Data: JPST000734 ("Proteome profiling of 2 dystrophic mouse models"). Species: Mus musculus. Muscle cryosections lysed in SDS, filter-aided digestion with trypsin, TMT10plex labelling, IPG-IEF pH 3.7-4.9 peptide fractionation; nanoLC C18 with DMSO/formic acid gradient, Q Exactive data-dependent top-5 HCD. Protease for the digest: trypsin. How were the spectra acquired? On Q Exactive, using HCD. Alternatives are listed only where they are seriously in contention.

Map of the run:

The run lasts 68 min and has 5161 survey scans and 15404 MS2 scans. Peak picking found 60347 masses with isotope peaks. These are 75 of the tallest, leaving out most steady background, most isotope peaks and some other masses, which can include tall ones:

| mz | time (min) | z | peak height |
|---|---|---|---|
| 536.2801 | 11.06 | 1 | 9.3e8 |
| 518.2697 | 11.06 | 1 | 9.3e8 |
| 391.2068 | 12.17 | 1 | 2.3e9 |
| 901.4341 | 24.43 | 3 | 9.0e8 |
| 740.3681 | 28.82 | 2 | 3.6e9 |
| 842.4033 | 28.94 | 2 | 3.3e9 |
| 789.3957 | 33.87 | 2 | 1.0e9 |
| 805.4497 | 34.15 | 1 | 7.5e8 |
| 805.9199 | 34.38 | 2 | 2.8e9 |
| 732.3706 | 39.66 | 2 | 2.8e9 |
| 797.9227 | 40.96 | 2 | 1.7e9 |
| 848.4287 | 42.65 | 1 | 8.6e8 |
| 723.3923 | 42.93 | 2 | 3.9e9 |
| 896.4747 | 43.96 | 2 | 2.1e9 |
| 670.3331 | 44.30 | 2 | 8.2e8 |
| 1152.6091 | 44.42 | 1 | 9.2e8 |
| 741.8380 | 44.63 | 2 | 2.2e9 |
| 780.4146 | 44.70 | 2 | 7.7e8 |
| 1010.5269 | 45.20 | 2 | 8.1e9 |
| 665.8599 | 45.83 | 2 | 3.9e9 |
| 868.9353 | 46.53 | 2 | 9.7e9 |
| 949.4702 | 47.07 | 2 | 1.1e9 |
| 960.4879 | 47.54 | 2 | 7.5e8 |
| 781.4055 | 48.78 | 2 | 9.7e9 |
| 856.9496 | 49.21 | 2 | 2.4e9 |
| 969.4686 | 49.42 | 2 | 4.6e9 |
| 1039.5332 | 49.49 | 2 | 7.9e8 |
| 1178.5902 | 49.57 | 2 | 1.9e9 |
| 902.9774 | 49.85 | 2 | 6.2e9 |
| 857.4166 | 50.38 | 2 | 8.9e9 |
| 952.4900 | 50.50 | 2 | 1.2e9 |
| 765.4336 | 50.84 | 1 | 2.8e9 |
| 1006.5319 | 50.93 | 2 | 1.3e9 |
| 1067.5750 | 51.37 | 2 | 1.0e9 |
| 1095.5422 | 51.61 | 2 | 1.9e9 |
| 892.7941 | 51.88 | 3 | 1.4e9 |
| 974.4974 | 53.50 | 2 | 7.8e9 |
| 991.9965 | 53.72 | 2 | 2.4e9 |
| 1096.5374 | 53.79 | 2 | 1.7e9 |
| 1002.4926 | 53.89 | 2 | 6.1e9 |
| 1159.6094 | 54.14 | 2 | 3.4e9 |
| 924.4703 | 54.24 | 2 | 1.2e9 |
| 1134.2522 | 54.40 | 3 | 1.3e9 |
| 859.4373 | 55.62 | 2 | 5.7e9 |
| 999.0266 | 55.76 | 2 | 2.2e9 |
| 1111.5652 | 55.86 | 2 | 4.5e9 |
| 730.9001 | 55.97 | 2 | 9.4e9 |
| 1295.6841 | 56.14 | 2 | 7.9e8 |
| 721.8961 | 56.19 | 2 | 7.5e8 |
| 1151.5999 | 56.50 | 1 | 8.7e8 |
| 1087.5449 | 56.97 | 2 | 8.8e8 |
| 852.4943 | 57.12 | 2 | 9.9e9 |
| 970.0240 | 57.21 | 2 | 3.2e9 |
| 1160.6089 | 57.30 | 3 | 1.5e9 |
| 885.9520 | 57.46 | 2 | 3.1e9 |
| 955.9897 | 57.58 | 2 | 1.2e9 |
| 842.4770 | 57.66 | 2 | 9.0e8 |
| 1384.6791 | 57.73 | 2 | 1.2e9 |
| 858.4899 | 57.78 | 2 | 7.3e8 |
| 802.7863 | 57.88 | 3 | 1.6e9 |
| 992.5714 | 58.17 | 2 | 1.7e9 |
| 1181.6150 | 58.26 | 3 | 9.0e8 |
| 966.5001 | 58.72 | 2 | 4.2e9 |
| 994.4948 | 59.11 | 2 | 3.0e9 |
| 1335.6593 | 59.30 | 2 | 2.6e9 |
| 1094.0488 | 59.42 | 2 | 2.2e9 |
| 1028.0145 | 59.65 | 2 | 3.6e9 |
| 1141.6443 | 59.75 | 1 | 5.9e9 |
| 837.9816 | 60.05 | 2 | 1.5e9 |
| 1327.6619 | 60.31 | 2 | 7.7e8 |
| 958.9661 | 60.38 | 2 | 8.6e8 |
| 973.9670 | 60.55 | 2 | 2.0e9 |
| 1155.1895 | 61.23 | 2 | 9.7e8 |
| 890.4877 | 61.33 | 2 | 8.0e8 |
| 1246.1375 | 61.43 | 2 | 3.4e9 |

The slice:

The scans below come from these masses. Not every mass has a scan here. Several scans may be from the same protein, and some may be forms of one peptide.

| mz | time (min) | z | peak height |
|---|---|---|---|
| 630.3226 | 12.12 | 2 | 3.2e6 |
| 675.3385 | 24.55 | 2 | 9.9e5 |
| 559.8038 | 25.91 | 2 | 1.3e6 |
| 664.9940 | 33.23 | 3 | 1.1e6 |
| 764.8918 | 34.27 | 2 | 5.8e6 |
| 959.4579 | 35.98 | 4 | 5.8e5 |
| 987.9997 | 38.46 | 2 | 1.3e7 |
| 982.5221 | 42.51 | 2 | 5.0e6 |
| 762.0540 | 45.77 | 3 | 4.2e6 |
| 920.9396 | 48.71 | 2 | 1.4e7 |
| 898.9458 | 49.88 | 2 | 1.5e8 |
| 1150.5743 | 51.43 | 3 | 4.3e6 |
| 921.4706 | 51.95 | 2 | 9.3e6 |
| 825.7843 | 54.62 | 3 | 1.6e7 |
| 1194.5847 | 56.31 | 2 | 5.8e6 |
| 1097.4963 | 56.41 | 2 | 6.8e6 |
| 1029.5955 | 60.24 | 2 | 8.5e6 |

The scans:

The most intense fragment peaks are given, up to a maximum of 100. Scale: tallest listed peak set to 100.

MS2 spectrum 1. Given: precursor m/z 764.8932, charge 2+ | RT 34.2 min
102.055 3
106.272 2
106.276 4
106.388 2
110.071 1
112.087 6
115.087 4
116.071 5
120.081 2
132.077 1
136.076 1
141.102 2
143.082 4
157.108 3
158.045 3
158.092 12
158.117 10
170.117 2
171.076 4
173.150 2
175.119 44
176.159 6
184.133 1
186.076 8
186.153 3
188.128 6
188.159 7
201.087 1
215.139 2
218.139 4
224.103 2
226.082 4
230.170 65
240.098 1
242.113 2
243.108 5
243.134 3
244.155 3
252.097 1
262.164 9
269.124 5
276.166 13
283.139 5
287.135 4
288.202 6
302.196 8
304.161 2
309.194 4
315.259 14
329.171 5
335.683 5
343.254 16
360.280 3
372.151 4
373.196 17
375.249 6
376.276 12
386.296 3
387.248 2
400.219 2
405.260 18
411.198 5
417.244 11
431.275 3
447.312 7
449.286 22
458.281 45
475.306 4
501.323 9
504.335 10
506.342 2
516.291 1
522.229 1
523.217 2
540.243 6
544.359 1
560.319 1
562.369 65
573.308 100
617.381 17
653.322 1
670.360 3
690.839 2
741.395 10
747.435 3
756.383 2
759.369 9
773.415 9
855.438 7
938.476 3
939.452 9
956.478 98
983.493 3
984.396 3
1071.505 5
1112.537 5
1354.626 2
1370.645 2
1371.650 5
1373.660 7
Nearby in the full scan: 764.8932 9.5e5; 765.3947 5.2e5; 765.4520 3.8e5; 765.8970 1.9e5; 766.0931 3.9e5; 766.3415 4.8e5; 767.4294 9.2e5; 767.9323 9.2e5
Peak annotations: [(175.12, "y1"), (304.16, "y2"), (417.24, "y3"), (956.48, "y8"), (1071.51, "y9"), (343.25, "b1"), (458.28, "b2"), (573.31, "b3"), (670.36, "b4"), (741.40, "b5"), (855.44, "b6"), (983.49, "b7"), (1112.54, "b8"), (157.11, "y1-H2O"), (158.09, "y1-NH3"), (287.14, "y2-NH3"), (400.22, "y3-NH3"), (938.48, "y8-H2O"), (939.45, "y8-NH3"), (315.26, "a1"), (756.38, "precursor-NH3++"), (215.14, "internal EI-CO"), (243.11, "internal NQ"), (243.13, "internal EI"), (283.14, "internal PAN"), (372.15, "internal NQE"), (411.20, "internal PANQ"), (540.24, "internal PANQE"), (653.32, "internal PANQEI"), (102.06, "E immonium"), (112.09, "R-NH3 immonium"), (230.17, "intact tag")]
Putative peptide: (+229.16)-LDDPANQEIER
How sure: 99%

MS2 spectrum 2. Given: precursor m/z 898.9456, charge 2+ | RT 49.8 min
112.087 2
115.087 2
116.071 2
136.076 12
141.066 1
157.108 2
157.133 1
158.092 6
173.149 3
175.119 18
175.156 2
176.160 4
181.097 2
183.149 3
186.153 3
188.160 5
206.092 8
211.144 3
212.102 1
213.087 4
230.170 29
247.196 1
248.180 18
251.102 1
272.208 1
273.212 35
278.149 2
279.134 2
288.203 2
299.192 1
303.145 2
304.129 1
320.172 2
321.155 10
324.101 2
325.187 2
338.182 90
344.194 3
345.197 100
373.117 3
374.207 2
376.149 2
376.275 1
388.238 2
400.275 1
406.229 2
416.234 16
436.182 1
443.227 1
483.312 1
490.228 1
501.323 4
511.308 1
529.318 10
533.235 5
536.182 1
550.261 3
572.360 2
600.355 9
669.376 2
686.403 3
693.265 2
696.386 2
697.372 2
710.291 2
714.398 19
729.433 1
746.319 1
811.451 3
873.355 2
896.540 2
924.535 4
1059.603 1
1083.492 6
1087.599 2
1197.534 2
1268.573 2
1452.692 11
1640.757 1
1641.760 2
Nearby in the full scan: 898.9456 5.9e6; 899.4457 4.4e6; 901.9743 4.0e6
Peak annotations: [(175.12, "y1"), (338.18, "y2"), (550.26, "y4"), (710.29, "y5"), (873.36, "y6"), (1083.49, "y8"), (1197.53, "y9"), (1268.57, "y10"), (1452.69, "y12"), (345.20, "b1"), (416.23, "b2"), (529.32, "b3"), (600.36, "b4"), (714.40, "b5"), (811.45, "b6"), (924.54, "b7"), (1087.60, "b8"), (157.11, "y1-H2O"), (158.09, "y1-NH3"), (320.17, "y2-H2O"), (321.16, "y2-NH3"), (436.18, "y3-NH3"), (533.24, "y4-NH3"), (693.27, "y5-NH3"), (511.31, "b3-H2O"), (696.39, "b5-H2O"), (697.37, "b5-NH3"), (388.24, "a2"), (501.32, "a3"), (572.36, "a4"), (686.40, "a5"), (896.54, "a7"), (1059.60, "a8"), (183.15, "internal PL-CO"), (211.14, "internal PL"), (212.10, "internal NP"), (213.09, "internal PD"), (324.10, "internal YC(+57.02)"), (325.19, "internal NPL"), (373.12, "internal C(+57.02)PD"), (374.21, "internal PLY"), (376.15, "internal PDY"), (536.18, "internal YC(+57.02)PD"), (746.32, "internal PLYC(+57.02)PD"), (112.09, "R-NH3 immonium"), (136.08, "Y immonium"), (230.17, "intact tag")]
Putative peptide: (+229.16)-N(+0.98)ALANPLYC(+57.02)PDYR
How sure: 99%

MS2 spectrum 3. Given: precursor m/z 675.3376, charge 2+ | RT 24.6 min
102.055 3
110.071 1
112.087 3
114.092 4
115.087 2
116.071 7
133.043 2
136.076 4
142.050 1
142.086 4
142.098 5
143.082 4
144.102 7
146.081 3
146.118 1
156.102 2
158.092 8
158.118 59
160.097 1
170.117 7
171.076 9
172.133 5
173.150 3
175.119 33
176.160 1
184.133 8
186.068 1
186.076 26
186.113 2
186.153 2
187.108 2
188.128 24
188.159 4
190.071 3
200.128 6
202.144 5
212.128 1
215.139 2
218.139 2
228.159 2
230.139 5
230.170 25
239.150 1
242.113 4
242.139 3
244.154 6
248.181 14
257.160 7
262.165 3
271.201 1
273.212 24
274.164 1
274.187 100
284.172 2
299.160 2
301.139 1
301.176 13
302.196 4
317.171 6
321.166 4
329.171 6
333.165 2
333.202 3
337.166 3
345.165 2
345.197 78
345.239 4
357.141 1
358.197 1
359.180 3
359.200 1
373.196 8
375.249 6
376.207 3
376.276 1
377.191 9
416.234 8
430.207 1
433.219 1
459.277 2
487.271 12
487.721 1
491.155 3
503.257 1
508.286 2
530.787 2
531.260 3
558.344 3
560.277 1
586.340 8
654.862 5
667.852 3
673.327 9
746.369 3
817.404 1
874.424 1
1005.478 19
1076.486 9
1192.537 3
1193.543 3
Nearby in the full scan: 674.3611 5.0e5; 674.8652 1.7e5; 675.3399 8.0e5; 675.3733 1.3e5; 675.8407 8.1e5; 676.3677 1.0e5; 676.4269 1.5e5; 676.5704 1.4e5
Peak annotations: [(175.12, "y1"), (274.19, "y2"), (1005.48, "y10"), (345.20, "b1"), (416.23, "b2"), (487.27, "b3"), (586.34, "b4"), (746.37, "b5"), (817.40, "b6"), (874.42, "b7"), (1076.49, "b9"), (158.09, "y1-NH3"), (257.16, "y2-NH3"), (459.28, "a3"), (558.34, "a4"), (112.09, "R-NH3 immonium"), (133.04, "C(cam) immonium"), (230.17, "intact tag")]
Putative peptide: (+229.16)-N(+0.98)AAVC(+57.02)AGSDVR
How sure: 99%

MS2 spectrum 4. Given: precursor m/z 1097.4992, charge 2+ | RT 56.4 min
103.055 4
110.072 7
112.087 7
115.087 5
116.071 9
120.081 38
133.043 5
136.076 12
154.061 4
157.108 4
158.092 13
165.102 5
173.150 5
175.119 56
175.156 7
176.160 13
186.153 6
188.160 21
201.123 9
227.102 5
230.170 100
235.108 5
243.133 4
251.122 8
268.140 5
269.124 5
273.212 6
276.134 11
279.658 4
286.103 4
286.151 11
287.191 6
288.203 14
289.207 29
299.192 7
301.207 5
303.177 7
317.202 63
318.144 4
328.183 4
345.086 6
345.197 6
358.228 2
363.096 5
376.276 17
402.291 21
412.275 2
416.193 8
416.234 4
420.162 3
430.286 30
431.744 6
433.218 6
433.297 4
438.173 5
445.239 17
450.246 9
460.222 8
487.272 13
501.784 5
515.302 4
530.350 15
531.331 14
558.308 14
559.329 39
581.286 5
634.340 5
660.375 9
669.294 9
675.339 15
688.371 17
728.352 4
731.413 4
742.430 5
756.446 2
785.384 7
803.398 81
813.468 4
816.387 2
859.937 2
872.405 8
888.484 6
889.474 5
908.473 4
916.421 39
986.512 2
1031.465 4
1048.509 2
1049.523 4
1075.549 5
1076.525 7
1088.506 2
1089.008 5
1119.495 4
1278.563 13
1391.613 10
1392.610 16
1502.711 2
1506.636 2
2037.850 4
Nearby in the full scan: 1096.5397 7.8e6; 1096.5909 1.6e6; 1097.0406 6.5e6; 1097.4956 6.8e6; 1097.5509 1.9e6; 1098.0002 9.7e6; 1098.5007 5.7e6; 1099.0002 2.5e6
Peak annotations: [(175.12, "y1"), (303.18, "y2"), (450.25, "y3"), (581.29, "y4"), (728.35, "y5"), (1031.47, "y8"), (1391.61, "y11"), (1506.64, "y12"), (317.20, "b1"), (430.29, "b2"), (559.33, "b3"), (688.37, "b4"), (803.40, "b5"), (1278.56, "b9"), (157.11, "y1-H2O"), (158.09, "y1-NH3"), (286.15, "y2-NH3"), (433.22, "y3-NH3"), (412.28, "b2-H2O"), (785.38, "b5-H2O"), (289.21, "a1"), (402.29, "a2"), (531.33, "a3"), (660.38, "a4"), (1088.51, "precursor-H2O++"), (235.11, "internal SF"), (243.13, "internal LE"), (276.13, "internal FQ"), (345.09, "internal C(+57.02)SD-H2O"), (363.10, "internal C(+57.02)SD"), (112.09, "R-NH3 immonium"), (120.08, "F immonium"), (133.04, "C(cam) immonium"), (230.17, "intact tag"), (1089.01, "precursor-H2O++ isotope"), (1392.61, "y11 isotope")]
Putative peptide: (+229.16)-SLEEDIC(+57.02)SDTSFMFQR
How sure: 99%

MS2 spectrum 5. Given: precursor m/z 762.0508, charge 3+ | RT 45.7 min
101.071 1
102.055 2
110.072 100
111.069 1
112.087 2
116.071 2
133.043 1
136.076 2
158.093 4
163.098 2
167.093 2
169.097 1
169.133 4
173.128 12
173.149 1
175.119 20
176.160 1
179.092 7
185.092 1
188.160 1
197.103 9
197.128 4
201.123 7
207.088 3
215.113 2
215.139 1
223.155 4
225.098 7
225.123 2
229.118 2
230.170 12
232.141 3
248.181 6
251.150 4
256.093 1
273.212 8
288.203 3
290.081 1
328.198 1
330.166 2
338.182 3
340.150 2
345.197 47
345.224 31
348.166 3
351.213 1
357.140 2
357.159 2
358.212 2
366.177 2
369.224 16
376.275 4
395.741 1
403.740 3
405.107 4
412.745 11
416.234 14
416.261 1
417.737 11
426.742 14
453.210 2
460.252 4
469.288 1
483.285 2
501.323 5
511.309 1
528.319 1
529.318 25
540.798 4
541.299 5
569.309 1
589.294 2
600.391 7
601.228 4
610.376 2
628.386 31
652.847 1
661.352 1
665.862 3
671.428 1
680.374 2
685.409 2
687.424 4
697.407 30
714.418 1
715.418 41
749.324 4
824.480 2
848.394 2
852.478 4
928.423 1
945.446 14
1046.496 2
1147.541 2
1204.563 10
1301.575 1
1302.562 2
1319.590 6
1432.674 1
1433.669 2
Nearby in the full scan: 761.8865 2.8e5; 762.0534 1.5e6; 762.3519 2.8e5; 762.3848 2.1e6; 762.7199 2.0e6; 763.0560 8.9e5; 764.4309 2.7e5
Peak annotations: [(175.12, "y1"), (232.14, "y2"), (345.22, "y3"), (460.25, "y4"), (589.29, "y5"), (749.32, "y6"), (848.39, "y7"), (945.45, "y8"), (1046.50, "y9"), (1147.54, "y10"), (1204.56, "y11"), (1319.59, "y12"), (1432.67, "y13"), (345.20, "b1"), (416.23, "b2"), (529.32, "b3"), (628.39, "b4"), (715.42, "b5"), (852.48, "b6"), (426.74, "b6++"), (483.29, "b7++"), (540.80, "b8++"), (569.31, "b9++"), (158.09, "y1-NH3"), (215.11, "y2-NH3"), (328.20, "y3-NH3"), (928.42, "y8-NH3"), (1301.58, "y12-H2O"), (1302.56, "y12-NH3"), (511.31, "b3-H2O"), (610.38, "b4-H2O"), (697.41, "b5-H2O"), (417.74, "b6-H2O++"), (661.35, "b11-H2O++"), (501.32, "a3"), (600.39, "a4"), (687.42, "a5"), (824.48, "a6"), (169.13, "internal PV-CO"), (197.10, "internal SH-CO"), (197.13, "internal PV"), (201.12, "internal LD-CO"), (207.09, "internal SH-H2O"), (223.16, "internal HL-CO"), (225.10, "internal SH"), (229.12, "internal LD"), (251.15, "internal HL"), (290.08, "internal C(+57.02)E"), (338.18, "internal SHL"), (357.16, "internal PVC(+57.02)"), (366.18, "internal HLD"), (405.11, "internal C(+57.02)ED"), (453.21, "internal SHLD"), (601.23, "internal PVC(+57.02)ED"), (102.06, "E immonium"), (110.07, "H immonium"), (112.09, "R-NH3 immonium"), (133.04, "C(cam) immonium"), (230.17, "intact tag"), (541.30, "b8++ isotope"), (1433.67, "y13 isotope")]
Putative peptide: (+229.16)-N(+0.98)ALVSHLDGTTPVC(+57.02)EDIGR
How sure: 99%

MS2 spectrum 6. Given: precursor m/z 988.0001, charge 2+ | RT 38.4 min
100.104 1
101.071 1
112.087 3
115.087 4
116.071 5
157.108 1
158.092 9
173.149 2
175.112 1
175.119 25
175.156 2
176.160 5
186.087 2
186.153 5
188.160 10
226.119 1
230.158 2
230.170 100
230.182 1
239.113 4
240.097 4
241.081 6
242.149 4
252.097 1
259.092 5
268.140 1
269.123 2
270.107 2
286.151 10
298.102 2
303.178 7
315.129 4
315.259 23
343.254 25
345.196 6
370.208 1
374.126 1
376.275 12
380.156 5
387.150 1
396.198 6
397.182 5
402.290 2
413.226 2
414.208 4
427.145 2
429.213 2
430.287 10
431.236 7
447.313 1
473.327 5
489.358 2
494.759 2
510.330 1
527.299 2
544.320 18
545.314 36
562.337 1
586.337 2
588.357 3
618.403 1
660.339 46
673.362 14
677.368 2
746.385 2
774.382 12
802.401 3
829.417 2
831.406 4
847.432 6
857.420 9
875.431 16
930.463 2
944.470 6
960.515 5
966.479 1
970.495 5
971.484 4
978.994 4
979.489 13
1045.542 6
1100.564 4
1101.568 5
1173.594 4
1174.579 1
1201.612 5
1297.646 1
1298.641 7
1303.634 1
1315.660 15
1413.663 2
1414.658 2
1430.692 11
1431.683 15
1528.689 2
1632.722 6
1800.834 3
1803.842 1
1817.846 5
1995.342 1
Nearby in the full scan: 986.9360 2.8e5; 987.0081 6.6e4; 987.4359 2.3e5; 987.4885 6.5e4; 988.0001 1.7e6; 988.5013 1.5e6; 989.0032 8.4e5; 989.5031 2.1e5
Peak annotations: [(175.12, "y1"), (303.18, "y2"), (431.24, "y3"), (544.32, "y4"), (673.36, "y5"), (802.40, "y6"), (930.46, "y7"), (1100.56, "y9"), (1201.61, "y10"), (1315.66, "y11"), (1430.69, "y12"), (343.25, "b1"), (430.29, "b2"), (545.31, "b3"), (660.34, "b4"), (774.38, "b5"), (875.43, "b6"), (1045.54, "b8"), (1173.59, "b9"), (1431.68, "b11"), (157.11, "y1-H2O"), (158.09, "y1-NH3"), (286.15, "y2-NH3"), (413.23, "y3-H2O"), (414.21, "y3-NH3"), (1297.65, "y11-H2O"), (1298.64, "y11-NH3"), (1528.69, "y13-NH3"), (527.30, "b3-H2O"), (857.42, "b6-H2O"), (970.50, "b7-H2O"), (971.48, "b7-NH3"), (1413.66, "b11-H2O"), (1414.66, "b11-NH3"), (315.26, "a1"), (402.29, "a2"), (746.39, "a5"), (847.43, "a6"), (978.99, "precursor-H2O++"), (979.49, "precursor-NH3++"), (186.09, "internal GQ"), (241.08, "internal EE-H2O"), (242.15, "internal IQ"), (259.09, "internal EE"), (315.13, "internal GQE"), (370.21, "internal IQQ"), (387.15, "internal QEE"), (101.07, "Q immonium"), (112.09, "R-NH3 immonium"), (230.17, "intact tag")]
Putative peptide: (+229.16)-LSDDNTIGQEEIQQR
How sure: 99%

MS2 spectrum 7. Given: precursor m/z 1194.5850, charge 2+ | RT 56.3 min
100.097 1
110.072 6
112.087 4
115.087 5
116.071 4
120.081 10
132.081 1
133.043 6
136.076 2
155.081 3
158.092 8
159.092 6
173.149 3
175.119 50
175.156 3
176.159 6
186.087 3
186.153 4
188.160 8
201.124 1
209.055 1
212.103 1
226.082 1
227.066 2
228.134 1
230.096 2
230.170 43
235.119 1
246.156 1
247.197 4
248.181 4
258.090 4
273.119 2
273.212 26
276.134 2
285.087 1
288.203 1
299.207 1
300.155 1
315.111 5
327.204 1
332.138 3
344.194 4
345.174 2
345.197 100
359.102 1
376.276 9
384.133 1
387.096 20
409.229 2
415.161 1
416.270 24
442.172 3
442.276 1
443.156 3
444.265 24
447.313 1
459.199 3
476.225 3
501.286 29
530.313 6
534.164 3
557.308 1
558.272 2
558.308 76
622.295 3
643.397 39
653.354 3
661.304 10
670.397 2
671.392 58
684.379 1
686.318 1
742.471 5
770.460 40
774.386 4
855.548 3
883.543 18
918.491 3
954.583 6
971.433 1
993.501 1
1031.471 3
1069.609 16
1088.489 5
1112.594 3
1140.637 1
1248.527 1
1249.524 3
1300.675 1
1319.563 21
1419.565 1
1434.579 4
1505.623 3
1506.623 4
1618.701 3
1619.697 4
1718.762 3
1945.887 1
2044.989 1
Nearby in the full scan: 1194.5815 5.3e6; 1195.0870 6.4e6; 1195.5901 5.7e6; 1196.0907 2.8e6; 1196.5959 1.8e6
Peak annotations: [(175.12, "y1"), (476.23, "y3"), (661.30, "y5"), (774.39, "y6"), (1031.47, "y8"), (1088.49, "y9"), (1248.53, "y10"), (1319.56, "y11"), (1434.58, "y12"), (1505.62, "y13"), (1618.70, "y14"), (345.20, "b1"), (444.27, "b2"), (501.29, "b3"), (558.31, "b4"), (671.39, "b5"), (770.46, "b6"), (883.54, "b7"), (954.58, "b8"), (1069.61, "b9"), (1140.64, "b10"), (1300.68, "b11"), (158.09, "y1-NH3"), (273.12, "y2-NH3"), (459.20, "y3-NH3"), (416.27, "a2"), (530.31, "a4"), (643.40, "a5"), (855.55, "a7"), (155.08, "internal GP"), (186.09, "internal GQ"), (228.13, "internal GGI"), (230.10, "internal PC(+57.02)-CO"), (258.09, "internal PC(+57.02)"), (300.16, "internal LAN(+0.98)"), (315.11, "internal C(+57.02)GP"), (327.20, "internal VGGI"), (112.09, "R-NH3 immonium"), (133.04, "C(cam) immonium"), (159.09, "W immonium"), (230.17, "intact tag"), (1506.62, "y13 isotope"), (1619.70, "y14 isotope")]
Putative peptide: (+229.16)-DVGGIVLAN(+0.98)AC(+57.02)GPC(+57.02)IGQWDR
How sure: 99%

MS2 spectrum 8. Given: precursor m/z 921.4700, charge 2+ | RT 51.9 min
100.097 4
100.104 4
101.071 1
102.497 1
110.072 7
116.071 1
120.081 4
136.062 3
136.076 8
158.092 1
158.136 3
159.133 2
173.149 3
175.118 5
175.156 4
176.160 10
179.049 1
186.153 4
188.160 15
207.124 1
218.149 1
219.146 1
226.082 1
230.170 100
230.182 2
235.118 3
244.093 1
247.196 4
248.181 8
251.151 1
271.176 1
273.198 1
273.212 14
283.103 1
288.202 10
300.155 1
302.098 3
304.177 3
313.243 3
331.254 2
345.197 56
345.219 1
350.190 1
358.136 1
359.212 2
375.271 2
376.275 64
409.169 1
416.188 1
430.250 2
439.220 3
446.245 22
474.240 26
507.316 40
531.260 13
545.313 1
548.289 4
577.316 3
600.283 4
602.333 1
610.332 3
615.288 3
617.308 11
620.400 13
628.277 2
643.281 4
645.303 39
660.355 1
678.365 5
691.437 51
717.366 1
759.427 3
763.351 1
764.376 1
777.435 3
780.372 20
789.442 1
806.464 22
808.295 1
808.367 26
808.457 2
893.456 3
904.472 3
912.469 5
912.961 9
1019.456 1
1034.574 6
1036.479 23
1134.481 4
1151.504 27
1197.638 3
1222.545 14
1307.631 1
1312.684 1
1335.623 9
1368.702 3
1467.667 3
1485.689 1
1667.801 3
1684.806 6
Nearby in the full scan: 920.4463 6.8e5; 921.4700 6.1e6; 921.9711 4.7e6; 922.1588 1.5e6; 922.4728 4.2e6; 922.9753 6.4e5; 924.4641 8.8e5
Peak annotations: [(376.28, "y1"), (507.32, "y2"), (620.40, "y3"), (691.44, "y4"), (806.46, "y5"), (1034.57, "y7"), (1197.64, "y8"), (1368.70, "y10"), (345.20, "b1"), (474.24, "b2"), (531.26, "b3"), (645.30, "b4"), (808.37, "b5"), (1036.48, "b7"), (1151.50, "b8"), (1222.55, "b9"), (1335.62, "b10"), (789.44, "y5-NH3"), (904.47, "y6-NH3"), (628.28, "b4-NH3"), (1019.46, "b7-NH3"), (1134.48, "b8-NH3"), (446.25, "a2"), (617.31, "a4"), (780.37, "a5"), (1307.63, "a10"), (912.47, "precursor-H2O++"), (912.96, "precursor-NH3++"), (300.16, "internal DAL"), (302.10, "internal DDA"), (136.08, "Y immonium"), (230.17, "intact tag")]
Putative peptide: (+229.16)-DEGNYLDDALMK(+229.16)
How sure: 99%

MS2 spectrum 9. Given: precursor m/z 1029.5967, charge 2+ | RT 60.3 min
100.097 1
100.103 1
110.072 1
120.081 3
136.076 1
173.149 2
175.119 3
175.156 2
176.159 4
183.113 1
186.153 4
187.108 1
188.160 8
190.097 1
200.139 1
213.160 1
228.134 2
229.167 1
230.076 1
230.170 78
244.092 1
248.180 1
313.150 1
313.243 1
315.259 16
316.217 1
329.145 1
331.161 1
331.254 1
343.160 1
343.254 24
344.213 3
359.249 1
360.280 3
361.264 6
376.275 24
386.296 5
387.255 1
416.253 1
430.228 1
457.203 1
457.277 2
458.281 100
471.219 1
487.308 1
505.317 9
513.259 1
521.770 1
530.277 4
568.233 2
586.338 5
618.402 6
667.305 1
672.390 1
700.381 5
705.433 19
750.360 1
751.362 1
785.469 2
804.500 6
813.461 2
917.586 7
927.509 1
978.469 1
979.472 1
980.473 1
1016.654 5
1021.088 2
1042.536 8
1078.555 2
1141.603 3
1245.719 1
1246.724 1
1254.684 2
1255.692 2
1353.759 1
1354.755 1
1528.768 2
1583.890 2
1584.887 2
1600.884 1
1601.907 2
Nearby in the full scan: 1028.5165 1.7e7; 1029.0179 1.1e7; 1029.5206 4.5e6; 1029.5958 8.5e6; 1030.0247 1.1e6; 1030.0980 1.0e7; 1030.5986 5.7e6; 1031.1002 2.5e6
Peak annotations: [(376.28, "y1"), (505.32, "y2"), (618.40, "y3"), (705.43, "y4"), (804.50, "y5"), (917.59, "y6"), (1016.65, "y7"), (1245.72, "y9"), (343.25, "b1"), (458.28, "b2"), (586.34, "b3"), (700.38, "b4"), (813.46, "b5"), (927.51, "b6"), (1042.54, "b7"), (1141.60, "b8"), (1254.68, "b9"), (1353.76, "b10"), (359.25, "y1-NH3"), (487.31, "y2-H2O"), (1583.89, "y12-NH3"), (315.26, "a1"), (672.39, "a4"), (785.47, "a5"), (1021.09, "precursor-NH3++"), (187.11, "internal VS"), (200.14, "internal NL-CO"), (213.16, "internal VL"), (228.13, "internal NL"), (230.08, "internal ND"), (244.09, "internal N(+0.98)Q"), (329.15, "internal NDV"), (343.16, "internal LND"), (457.20, "internal NLND"), (471.22, "internal N(+0.98)QNL"), (230.17, "intact tag"), (1246.72, "y9 isotope"), (1255.69, "b9 isotope"), (1354.76, "b10 isotope"), (1584.89, "y12-NH3 isotope")]
Putative peptide: (+229.16)-LN(+0.98)QNLNDVLVSLEK(+229.16)
How sure: 99%

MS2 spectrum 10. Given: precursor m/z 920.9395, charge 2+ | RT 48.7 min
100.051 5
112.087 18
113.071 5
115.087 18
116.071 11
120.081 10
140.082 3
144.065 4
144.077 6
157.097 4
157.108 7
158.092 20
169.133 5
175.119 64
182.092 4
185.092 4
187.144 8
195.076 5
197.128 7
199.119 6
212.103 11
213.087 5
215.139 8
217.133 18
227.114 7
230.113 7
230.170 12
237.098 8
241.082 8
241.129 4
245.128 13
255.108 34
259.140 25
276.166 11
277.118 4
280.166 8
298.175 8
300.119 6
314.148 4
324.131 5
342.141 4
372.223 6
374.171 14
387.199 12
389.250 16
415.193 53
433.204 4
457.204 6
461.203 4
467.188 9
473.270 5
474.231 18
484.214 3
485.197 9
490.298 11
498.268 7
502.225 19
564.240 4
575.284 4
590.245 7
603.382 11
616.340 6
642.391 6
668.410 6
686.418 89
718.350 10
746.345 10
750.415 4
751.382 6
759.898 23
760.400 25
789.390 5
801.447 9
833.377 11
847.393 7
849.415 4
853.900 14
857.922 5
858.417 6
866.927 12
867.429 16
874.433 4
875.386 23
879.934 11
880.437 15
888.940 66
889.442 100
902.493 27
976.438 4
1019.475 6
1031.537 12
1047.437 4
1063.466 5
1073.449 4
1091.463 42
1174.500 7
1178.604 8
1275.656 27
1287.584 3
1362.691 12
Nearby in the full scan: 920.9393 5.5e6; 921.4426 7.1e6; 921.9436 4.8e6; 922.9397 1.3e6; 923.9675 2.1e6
Peak annotations: [(175.12, "y1"), (276.17, "y2"), (389.25, "y3"), (490.30, "y4"), (603.38, "y5"), (750.42, "y6"), (849.42, "y14++"), (144.07, "b1"), (415.19, "b3"), (502.23, "b4"), (746.35, "b6"), (875.39, "b7"), (976.44, "b8"), (1091.46, "b9"), (157.11, "y1-H2O"), (158.09, "y1-NH3"), (259.14, "y2-NH3"), (372.22, "y3-NH3"), (473.27, "y4-NH3"), (686.42, "y6-CH4SO"), (801.45, "y7-CH4SO"), (902.49, "y8-CH4SO"), (1031.54, "y9-CH4SO"), (1178.60, "y10-CH4SO"), (1275.66, "y11-CH4SO"), (1362.69, "y12-CH4SO"), (241.08, "b2-H2O"), (484.21, "b4-H2O"), (485.20, "b4-NH3"), (1073.45, "b9-H2O"), (1174.50, "b10-CH4SO"), (1287.58, "b11-CH4SO"), (116.07, "a1"), (387.20, "a3"), (474.23, "a4"), (718.35, "a6"), (847.39, "a7"), (1063.47, "a9"), (888.94, "precursor-CH4SO++"), (374.17, "internal PFE"), (461.20, "internal SPFE"), (590.25, "internal PFETD"), (112.09, "R-NH3 immonium"), (120.08, "F immonium"), (889.44, "precursor-CH4SO++ isotope")]
Putative peptide: (+42.01)-TDRSPFETDM(+15.99)LTLTR
How sure: 99%

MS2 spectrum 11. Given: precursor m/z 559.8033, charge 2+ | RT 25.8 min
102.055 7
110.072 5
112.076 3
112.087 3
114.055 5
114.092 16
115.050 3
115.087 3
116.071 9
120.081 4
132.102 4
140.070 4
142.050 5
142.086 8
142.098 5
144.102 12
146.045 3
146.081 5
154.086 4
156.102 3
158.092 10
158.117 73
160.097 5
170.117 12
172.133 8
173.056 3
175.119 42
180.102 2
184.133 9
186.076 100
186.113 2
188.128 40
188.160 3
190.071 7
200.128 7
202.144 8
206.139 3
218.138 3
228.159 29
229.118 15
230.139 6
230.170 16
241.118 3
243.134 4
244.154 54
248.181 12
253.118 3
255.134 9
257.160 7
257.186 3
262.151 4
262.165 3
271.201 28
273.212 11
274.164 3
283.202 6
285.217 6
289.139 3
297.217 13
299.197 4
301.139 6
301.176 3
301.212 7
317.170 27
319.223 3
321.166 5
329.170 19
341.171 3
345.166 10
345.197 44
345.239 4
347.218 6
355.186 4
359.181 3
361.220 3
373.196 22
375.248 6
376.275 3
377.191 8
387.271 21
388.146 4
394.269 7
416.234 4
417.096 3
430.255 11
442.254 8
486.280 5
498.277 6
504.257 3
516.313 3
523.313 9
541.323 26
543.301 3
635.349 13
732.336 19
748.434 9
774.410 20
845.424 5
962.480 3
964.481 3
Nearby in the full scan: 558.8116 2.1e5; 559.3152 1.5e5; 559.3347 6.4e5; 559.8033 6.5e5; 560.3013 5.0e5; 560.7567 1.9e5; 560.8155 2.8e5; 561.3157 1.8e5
Peak annotations: [(175.12, "y1"), (387.27, "y3"), (774.41, "y7"), (345.20, "b1"), (416.23, "b2"), (732.34, "b5"), (845.42, "b6"), (158.09, "y1-NH3"), (257.16, "y2-NH3"), (112.09, "R-NH3 immonium"), (230.17, "intact tag")]
Putative peptide: (+229.16)-N(+0.98)ASNDIVR
How sure: 98%

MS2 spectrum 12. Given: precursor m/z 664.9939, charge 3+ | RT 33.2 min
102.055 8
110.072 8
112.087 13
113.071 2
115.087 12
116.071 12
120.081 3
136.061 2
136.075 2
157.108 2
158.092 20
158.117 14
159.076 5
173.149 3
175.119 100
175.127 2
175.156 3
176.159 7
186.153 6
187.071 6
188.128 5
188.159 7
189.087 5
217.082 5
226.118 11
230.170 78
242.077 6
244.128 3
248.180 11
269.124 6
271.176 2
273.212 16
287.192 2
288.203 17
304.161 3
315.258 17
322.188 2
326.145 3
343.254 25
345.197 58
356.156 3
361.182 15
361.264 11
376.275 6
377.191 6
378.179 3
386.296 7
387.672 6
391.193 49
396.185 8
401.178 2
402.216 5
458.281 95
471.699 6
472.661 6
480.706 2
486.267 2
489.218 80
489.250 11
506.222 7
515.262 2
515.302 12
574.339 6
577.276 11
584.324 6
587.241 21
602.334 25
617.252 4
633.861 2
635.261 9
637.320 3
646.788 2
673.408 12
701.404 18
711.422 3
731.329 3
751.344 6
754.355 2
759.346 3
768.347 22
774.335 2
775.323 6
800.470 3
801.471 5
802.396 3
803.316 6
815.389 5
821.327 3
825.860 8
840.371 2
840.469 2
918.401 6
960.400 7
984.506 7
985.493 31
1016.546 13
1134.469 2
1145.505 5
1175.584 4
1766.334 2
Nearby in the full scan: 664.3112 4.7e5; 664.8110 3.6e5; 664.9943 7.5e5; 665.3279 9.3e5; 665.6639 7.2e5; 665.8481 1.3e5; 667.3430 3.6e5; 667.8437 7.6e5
Peak annotations: [(175.12, "y1"), (304.16, "y2"), (391.19, "y3"), (506.22, "y4"), (635.26, "y5"), (396.19, "y6++"), (489.22, "y8++"), (646.79, "y11++"), (768.35, "y14++"), (825.86, "y15++"), (343.25, "b1"), (458.28, "b2"), (515.30, "b3"), (602.33, "b4"), (701.40, "b5"), (800.47, "b6"), (1016.55, "b8"), (157.11, "y1-H2O"), (158.09, "y1-NH3"), (617.25, "y5-H2O"), (774.34, "y6-NH3"), (387.67, "y6-NH3++"), (960.40, "y8-NH3"), (480.71, "y8-NH3++"), (731.33, "y13-NH3++"), (759.35, "y14-H2O++"), (584.32, "b4-H2O"), (315.26, "a1"), (574.34, "a4"), (673.41, "a5"), (159.08, "internal GE-CO"), (187.07, "internal GE"), (189.09, "internal TD-CO"), (217.08, "internal TD"), (226.12, "internal GSV-H2O"), (244.13, "internal GSV"), (401.18, "internal RED"), (102.06, "E immonium"), (112.09, "R-NH3 immonium"), (230.17, "intact tag")]
Putative peptide: (+229.16)-LN(+0.98)GSVVTDGEREDSER
How sure: 99%

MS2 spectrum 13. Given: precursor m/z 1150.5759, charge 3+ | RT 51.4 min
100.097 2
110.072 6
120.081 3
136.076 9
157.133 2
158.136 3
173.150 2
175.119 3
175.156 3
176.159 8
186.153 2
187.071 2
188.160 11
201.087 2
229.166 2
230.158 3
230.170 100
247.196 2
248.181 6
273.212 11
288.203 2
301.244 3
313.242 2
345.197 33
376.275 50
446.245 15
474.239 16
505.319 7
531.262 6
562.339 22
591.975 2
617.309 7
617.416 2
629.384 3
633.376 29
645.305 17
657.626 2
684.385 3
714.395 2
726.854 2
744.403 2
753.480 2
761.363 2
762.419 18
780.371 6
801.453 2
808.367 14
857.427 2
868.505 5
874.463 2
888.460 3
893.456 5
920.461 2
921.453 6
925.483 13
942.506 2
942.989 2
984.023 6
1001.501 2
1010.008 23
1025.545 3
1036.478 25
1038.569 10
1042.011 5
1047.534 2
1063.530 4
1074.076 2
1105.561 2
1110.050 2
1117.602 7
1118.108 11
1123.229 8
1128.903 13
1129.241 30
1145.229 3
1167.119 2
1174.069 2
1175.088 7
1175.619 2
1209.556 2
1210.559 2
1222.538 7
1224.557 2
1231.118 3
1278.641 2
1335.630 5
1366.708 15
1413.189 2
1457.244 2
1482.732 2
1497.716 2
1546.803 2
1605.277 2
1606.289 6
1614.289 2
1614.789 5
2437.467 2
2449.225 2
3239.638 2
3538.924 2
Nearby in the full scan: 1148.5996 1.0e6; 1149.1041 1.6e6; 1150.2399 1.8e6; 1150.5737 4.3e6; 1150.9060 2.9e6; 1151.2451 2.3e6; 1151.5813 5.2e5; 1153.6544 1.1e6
Peak annotations: [(376.28, "y1"), (505.32, "y2"), (562.34, "y3"), (633.38, "y4"), (762.42, "y5"), (925.48, "y6"), (1038.57, "y7"), (1366.71, "y10"), (984.02, "y13++"), (345.20, "b1"), (474.24, "b2"), (531.26, "b3"), (645.31, "b4"), (808.37, "b5"), (921.45, "b6"), (1036.48, "b7"), (1222.54, "b9"), (1335.63, "b10"), (920.46, "b12++"), (1042.01, "b14++"), (744.40, "y5-H2O"), (1278.64, "y9-NH3"), (446.25, "a2"), (617.31, "a4"), (780.37, "a5"), (893.46, "a6"), (1128.90, "precursor-CH4SO+++"), (187.07, "internal EG"), (201.09, "internal EA"), (136.08, "Y immonium"), (230.17, "intact tag"), (1129.24, "precursor-CH4SO+++ isotope")]
Putative peptide: (+229.16)-DEGNYLDDALM(+15.99)K(+229.16)QDAQELYEAGEK(+229.16) picked at isotope +1
How sure: 99%

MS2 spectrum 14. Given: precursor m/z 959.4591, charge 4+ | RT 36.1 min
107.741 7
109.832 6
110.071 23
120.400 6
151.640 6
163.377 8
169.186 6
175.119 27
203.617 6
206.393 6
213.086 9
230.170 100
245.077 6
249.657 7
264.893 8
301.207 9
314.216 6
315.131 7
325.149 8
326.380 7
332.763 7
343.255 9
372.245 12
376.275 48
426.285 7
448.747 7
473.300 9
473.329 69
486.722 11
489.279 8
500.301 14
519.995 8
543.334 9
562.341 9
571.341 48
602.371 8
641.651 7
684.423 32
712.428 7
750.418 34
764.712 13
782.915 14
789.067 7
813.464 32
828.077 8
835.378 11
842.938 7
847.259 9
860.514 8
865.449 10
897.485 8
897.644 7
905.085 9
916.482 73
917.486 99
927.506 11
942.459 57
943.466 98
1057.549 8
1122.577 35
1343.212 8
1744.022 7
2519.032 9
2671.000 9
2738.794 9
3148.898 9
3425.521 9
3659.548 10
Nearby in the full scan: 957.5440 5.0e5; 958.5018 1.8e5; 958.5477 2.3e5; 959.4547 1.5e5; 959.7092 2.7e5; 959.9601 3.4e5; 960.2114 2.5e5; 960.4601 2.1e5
Peak annotations: [(376.28, "y1"), (562.34, "y3"), (750.42, "y5"), (865.45, "y6"), (1122.58, "y9"), (764.71, "y17+++"), (301.21, "b1"), (372.25, "b2"), (500.30, "b3"), (571.34, "b4"), (684.42, "b5"), (813.46, "b6"), (927.51, "b8"), (905.09, "b22+++"), (110.07, "H immonium"), (230.17, "intact tag")]
Putative peptide: (+229.16)-AAQALEGGEEADGDPTHSK(+229.16)DC(+57.02)N(+0.98)GSLDTSGEK(+229.16)
How sure: 90%

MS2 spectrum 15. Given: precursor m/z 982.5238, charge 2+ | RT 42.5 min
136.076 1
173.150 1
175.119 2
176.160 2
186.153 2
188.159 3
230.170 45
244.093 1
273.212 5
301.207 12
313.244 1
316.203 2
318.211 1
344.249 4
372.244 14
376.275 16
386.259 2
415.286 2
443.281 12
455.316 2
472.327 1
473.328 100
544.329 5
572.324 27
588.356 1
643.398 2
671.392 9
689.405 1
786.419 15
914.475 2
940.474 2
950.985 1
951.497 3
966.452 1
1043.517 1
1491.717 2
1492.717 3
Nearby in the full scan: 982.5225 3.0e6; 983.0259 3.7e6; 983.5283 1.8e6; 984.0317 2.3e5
Peak annotations: [(376.28, "y1"), (473.33, "y2"), (588.36, "y3"), (301.21, "b1"), (372.24, "b2"), (443.28, "b3"), (572.32, "b4"), (671.39, "b5"), (786.42, "b6"), (914.48, "b7"), (1043.52, "b8"), (1491.72, "b12"), (455.32, "y2-H2O"), (273.21, "a1"), (344.25, "a2"), (415.29, "a3"), (544.33, "a4"), (643.40, "a5"), (244.09, "internal N(+0.98)Q"), (136.08, "Y immonium"), (230.17, "intact tag"), (1492.72, "b12 isotope")]
Putative peptide: (+229.16)-AAAEVN(+0.98)QEYGLDPK(+229.16)
How sure: 98%

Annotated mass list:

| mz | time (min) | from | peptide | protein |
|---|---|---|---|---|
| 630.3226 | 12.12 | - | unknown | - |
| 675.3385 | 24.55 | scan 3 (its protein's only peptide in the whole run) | (+229.16)-N(+0.98)AAVC(+57.02)AGSDVR | Speg (rests on one peptide) |
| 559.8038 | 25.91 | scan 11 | (+229.16)-N(+0.98)ASNDIVR | Psmd1 |
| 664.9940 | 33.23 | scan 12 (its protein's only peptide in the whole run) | (+229.16)-LN(+0.98)GSVVTDGEREDSER | Tbcel (rests on one peptide) |
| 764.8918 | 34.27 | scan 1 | (+229.16)-LDDPANQEIER | Aco2 |
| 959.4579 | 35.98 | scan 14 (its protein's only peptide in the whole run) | (+229.16)-AAQALEGGEEADGDPTHSK(+229.16)DC(+57.02)N(+0.98)GSLDTSGEK(+229.16) | Scn4a (rests on one peptide) |
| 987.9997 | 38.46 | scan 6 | (+229.16)-LSDDNTIGQEEIQQR | Sptan1 |
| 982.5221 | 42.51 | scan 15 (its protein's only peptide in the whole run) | (+229.16)-AAAEVN(+0.98)QEYGLDPK(+229.16) | Fh (rests on one peptide) |
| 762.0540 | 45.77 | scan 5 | (+229.16)-N(+0.98)ALVSHLDGTTPVC(+57.02)EDIGR | Uqcrc1 |
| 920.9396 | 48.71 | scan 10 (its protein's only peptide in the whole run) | (+42.01)-TDRSPFETDM(+15.99)LTLTR | Fbp2 (rests on one peptide) |
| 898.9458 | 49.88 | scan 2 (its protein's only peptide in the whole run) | (+229.16)-N(+0.98)ALANPLYC(+57.02)PDYR | Uqcrc2 (rests on one peptide) |
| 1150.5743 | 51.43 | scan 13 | (+229.16)-DEGNYLDDALM(+15.99)K(+229.16)QDAQELYEAGEK(+229.16) picked at isotope +1 | Anxa4 |
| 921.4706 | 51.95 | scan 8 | (+229.16)-DEGNYLDDALMK(+229.16) | Anxa4 |
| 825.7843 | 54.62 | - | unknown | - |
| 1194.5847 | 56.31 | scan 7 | (+229.16)-DVGGIVLAN(+0.98)AC(+57.02)GPC(+57.02)IGQWDR | Aco2 |
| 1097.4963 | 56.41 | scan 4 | (+229.16)-SLEEDIC(+57.02)SDTSFMFQR | Anxa4 |
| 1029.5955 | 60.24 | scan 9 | (+229.16)-LN(+0.98)QNLNDVLVSLEK(+229.16) | Bin1 |

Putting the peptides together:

- Scans 1 and 7: 2 peptides of Aconitate hydratase, mitochondrial (Aco2, Q99KI0). These scans cover residues 74-84 and 438-457 of its 780 residues.
- Scans 4, 8 and 13: 3 peptides of Annexin A4 (Anxa4, P97429). These scans cover residues 135-150 and 161-184 of its 319 residues.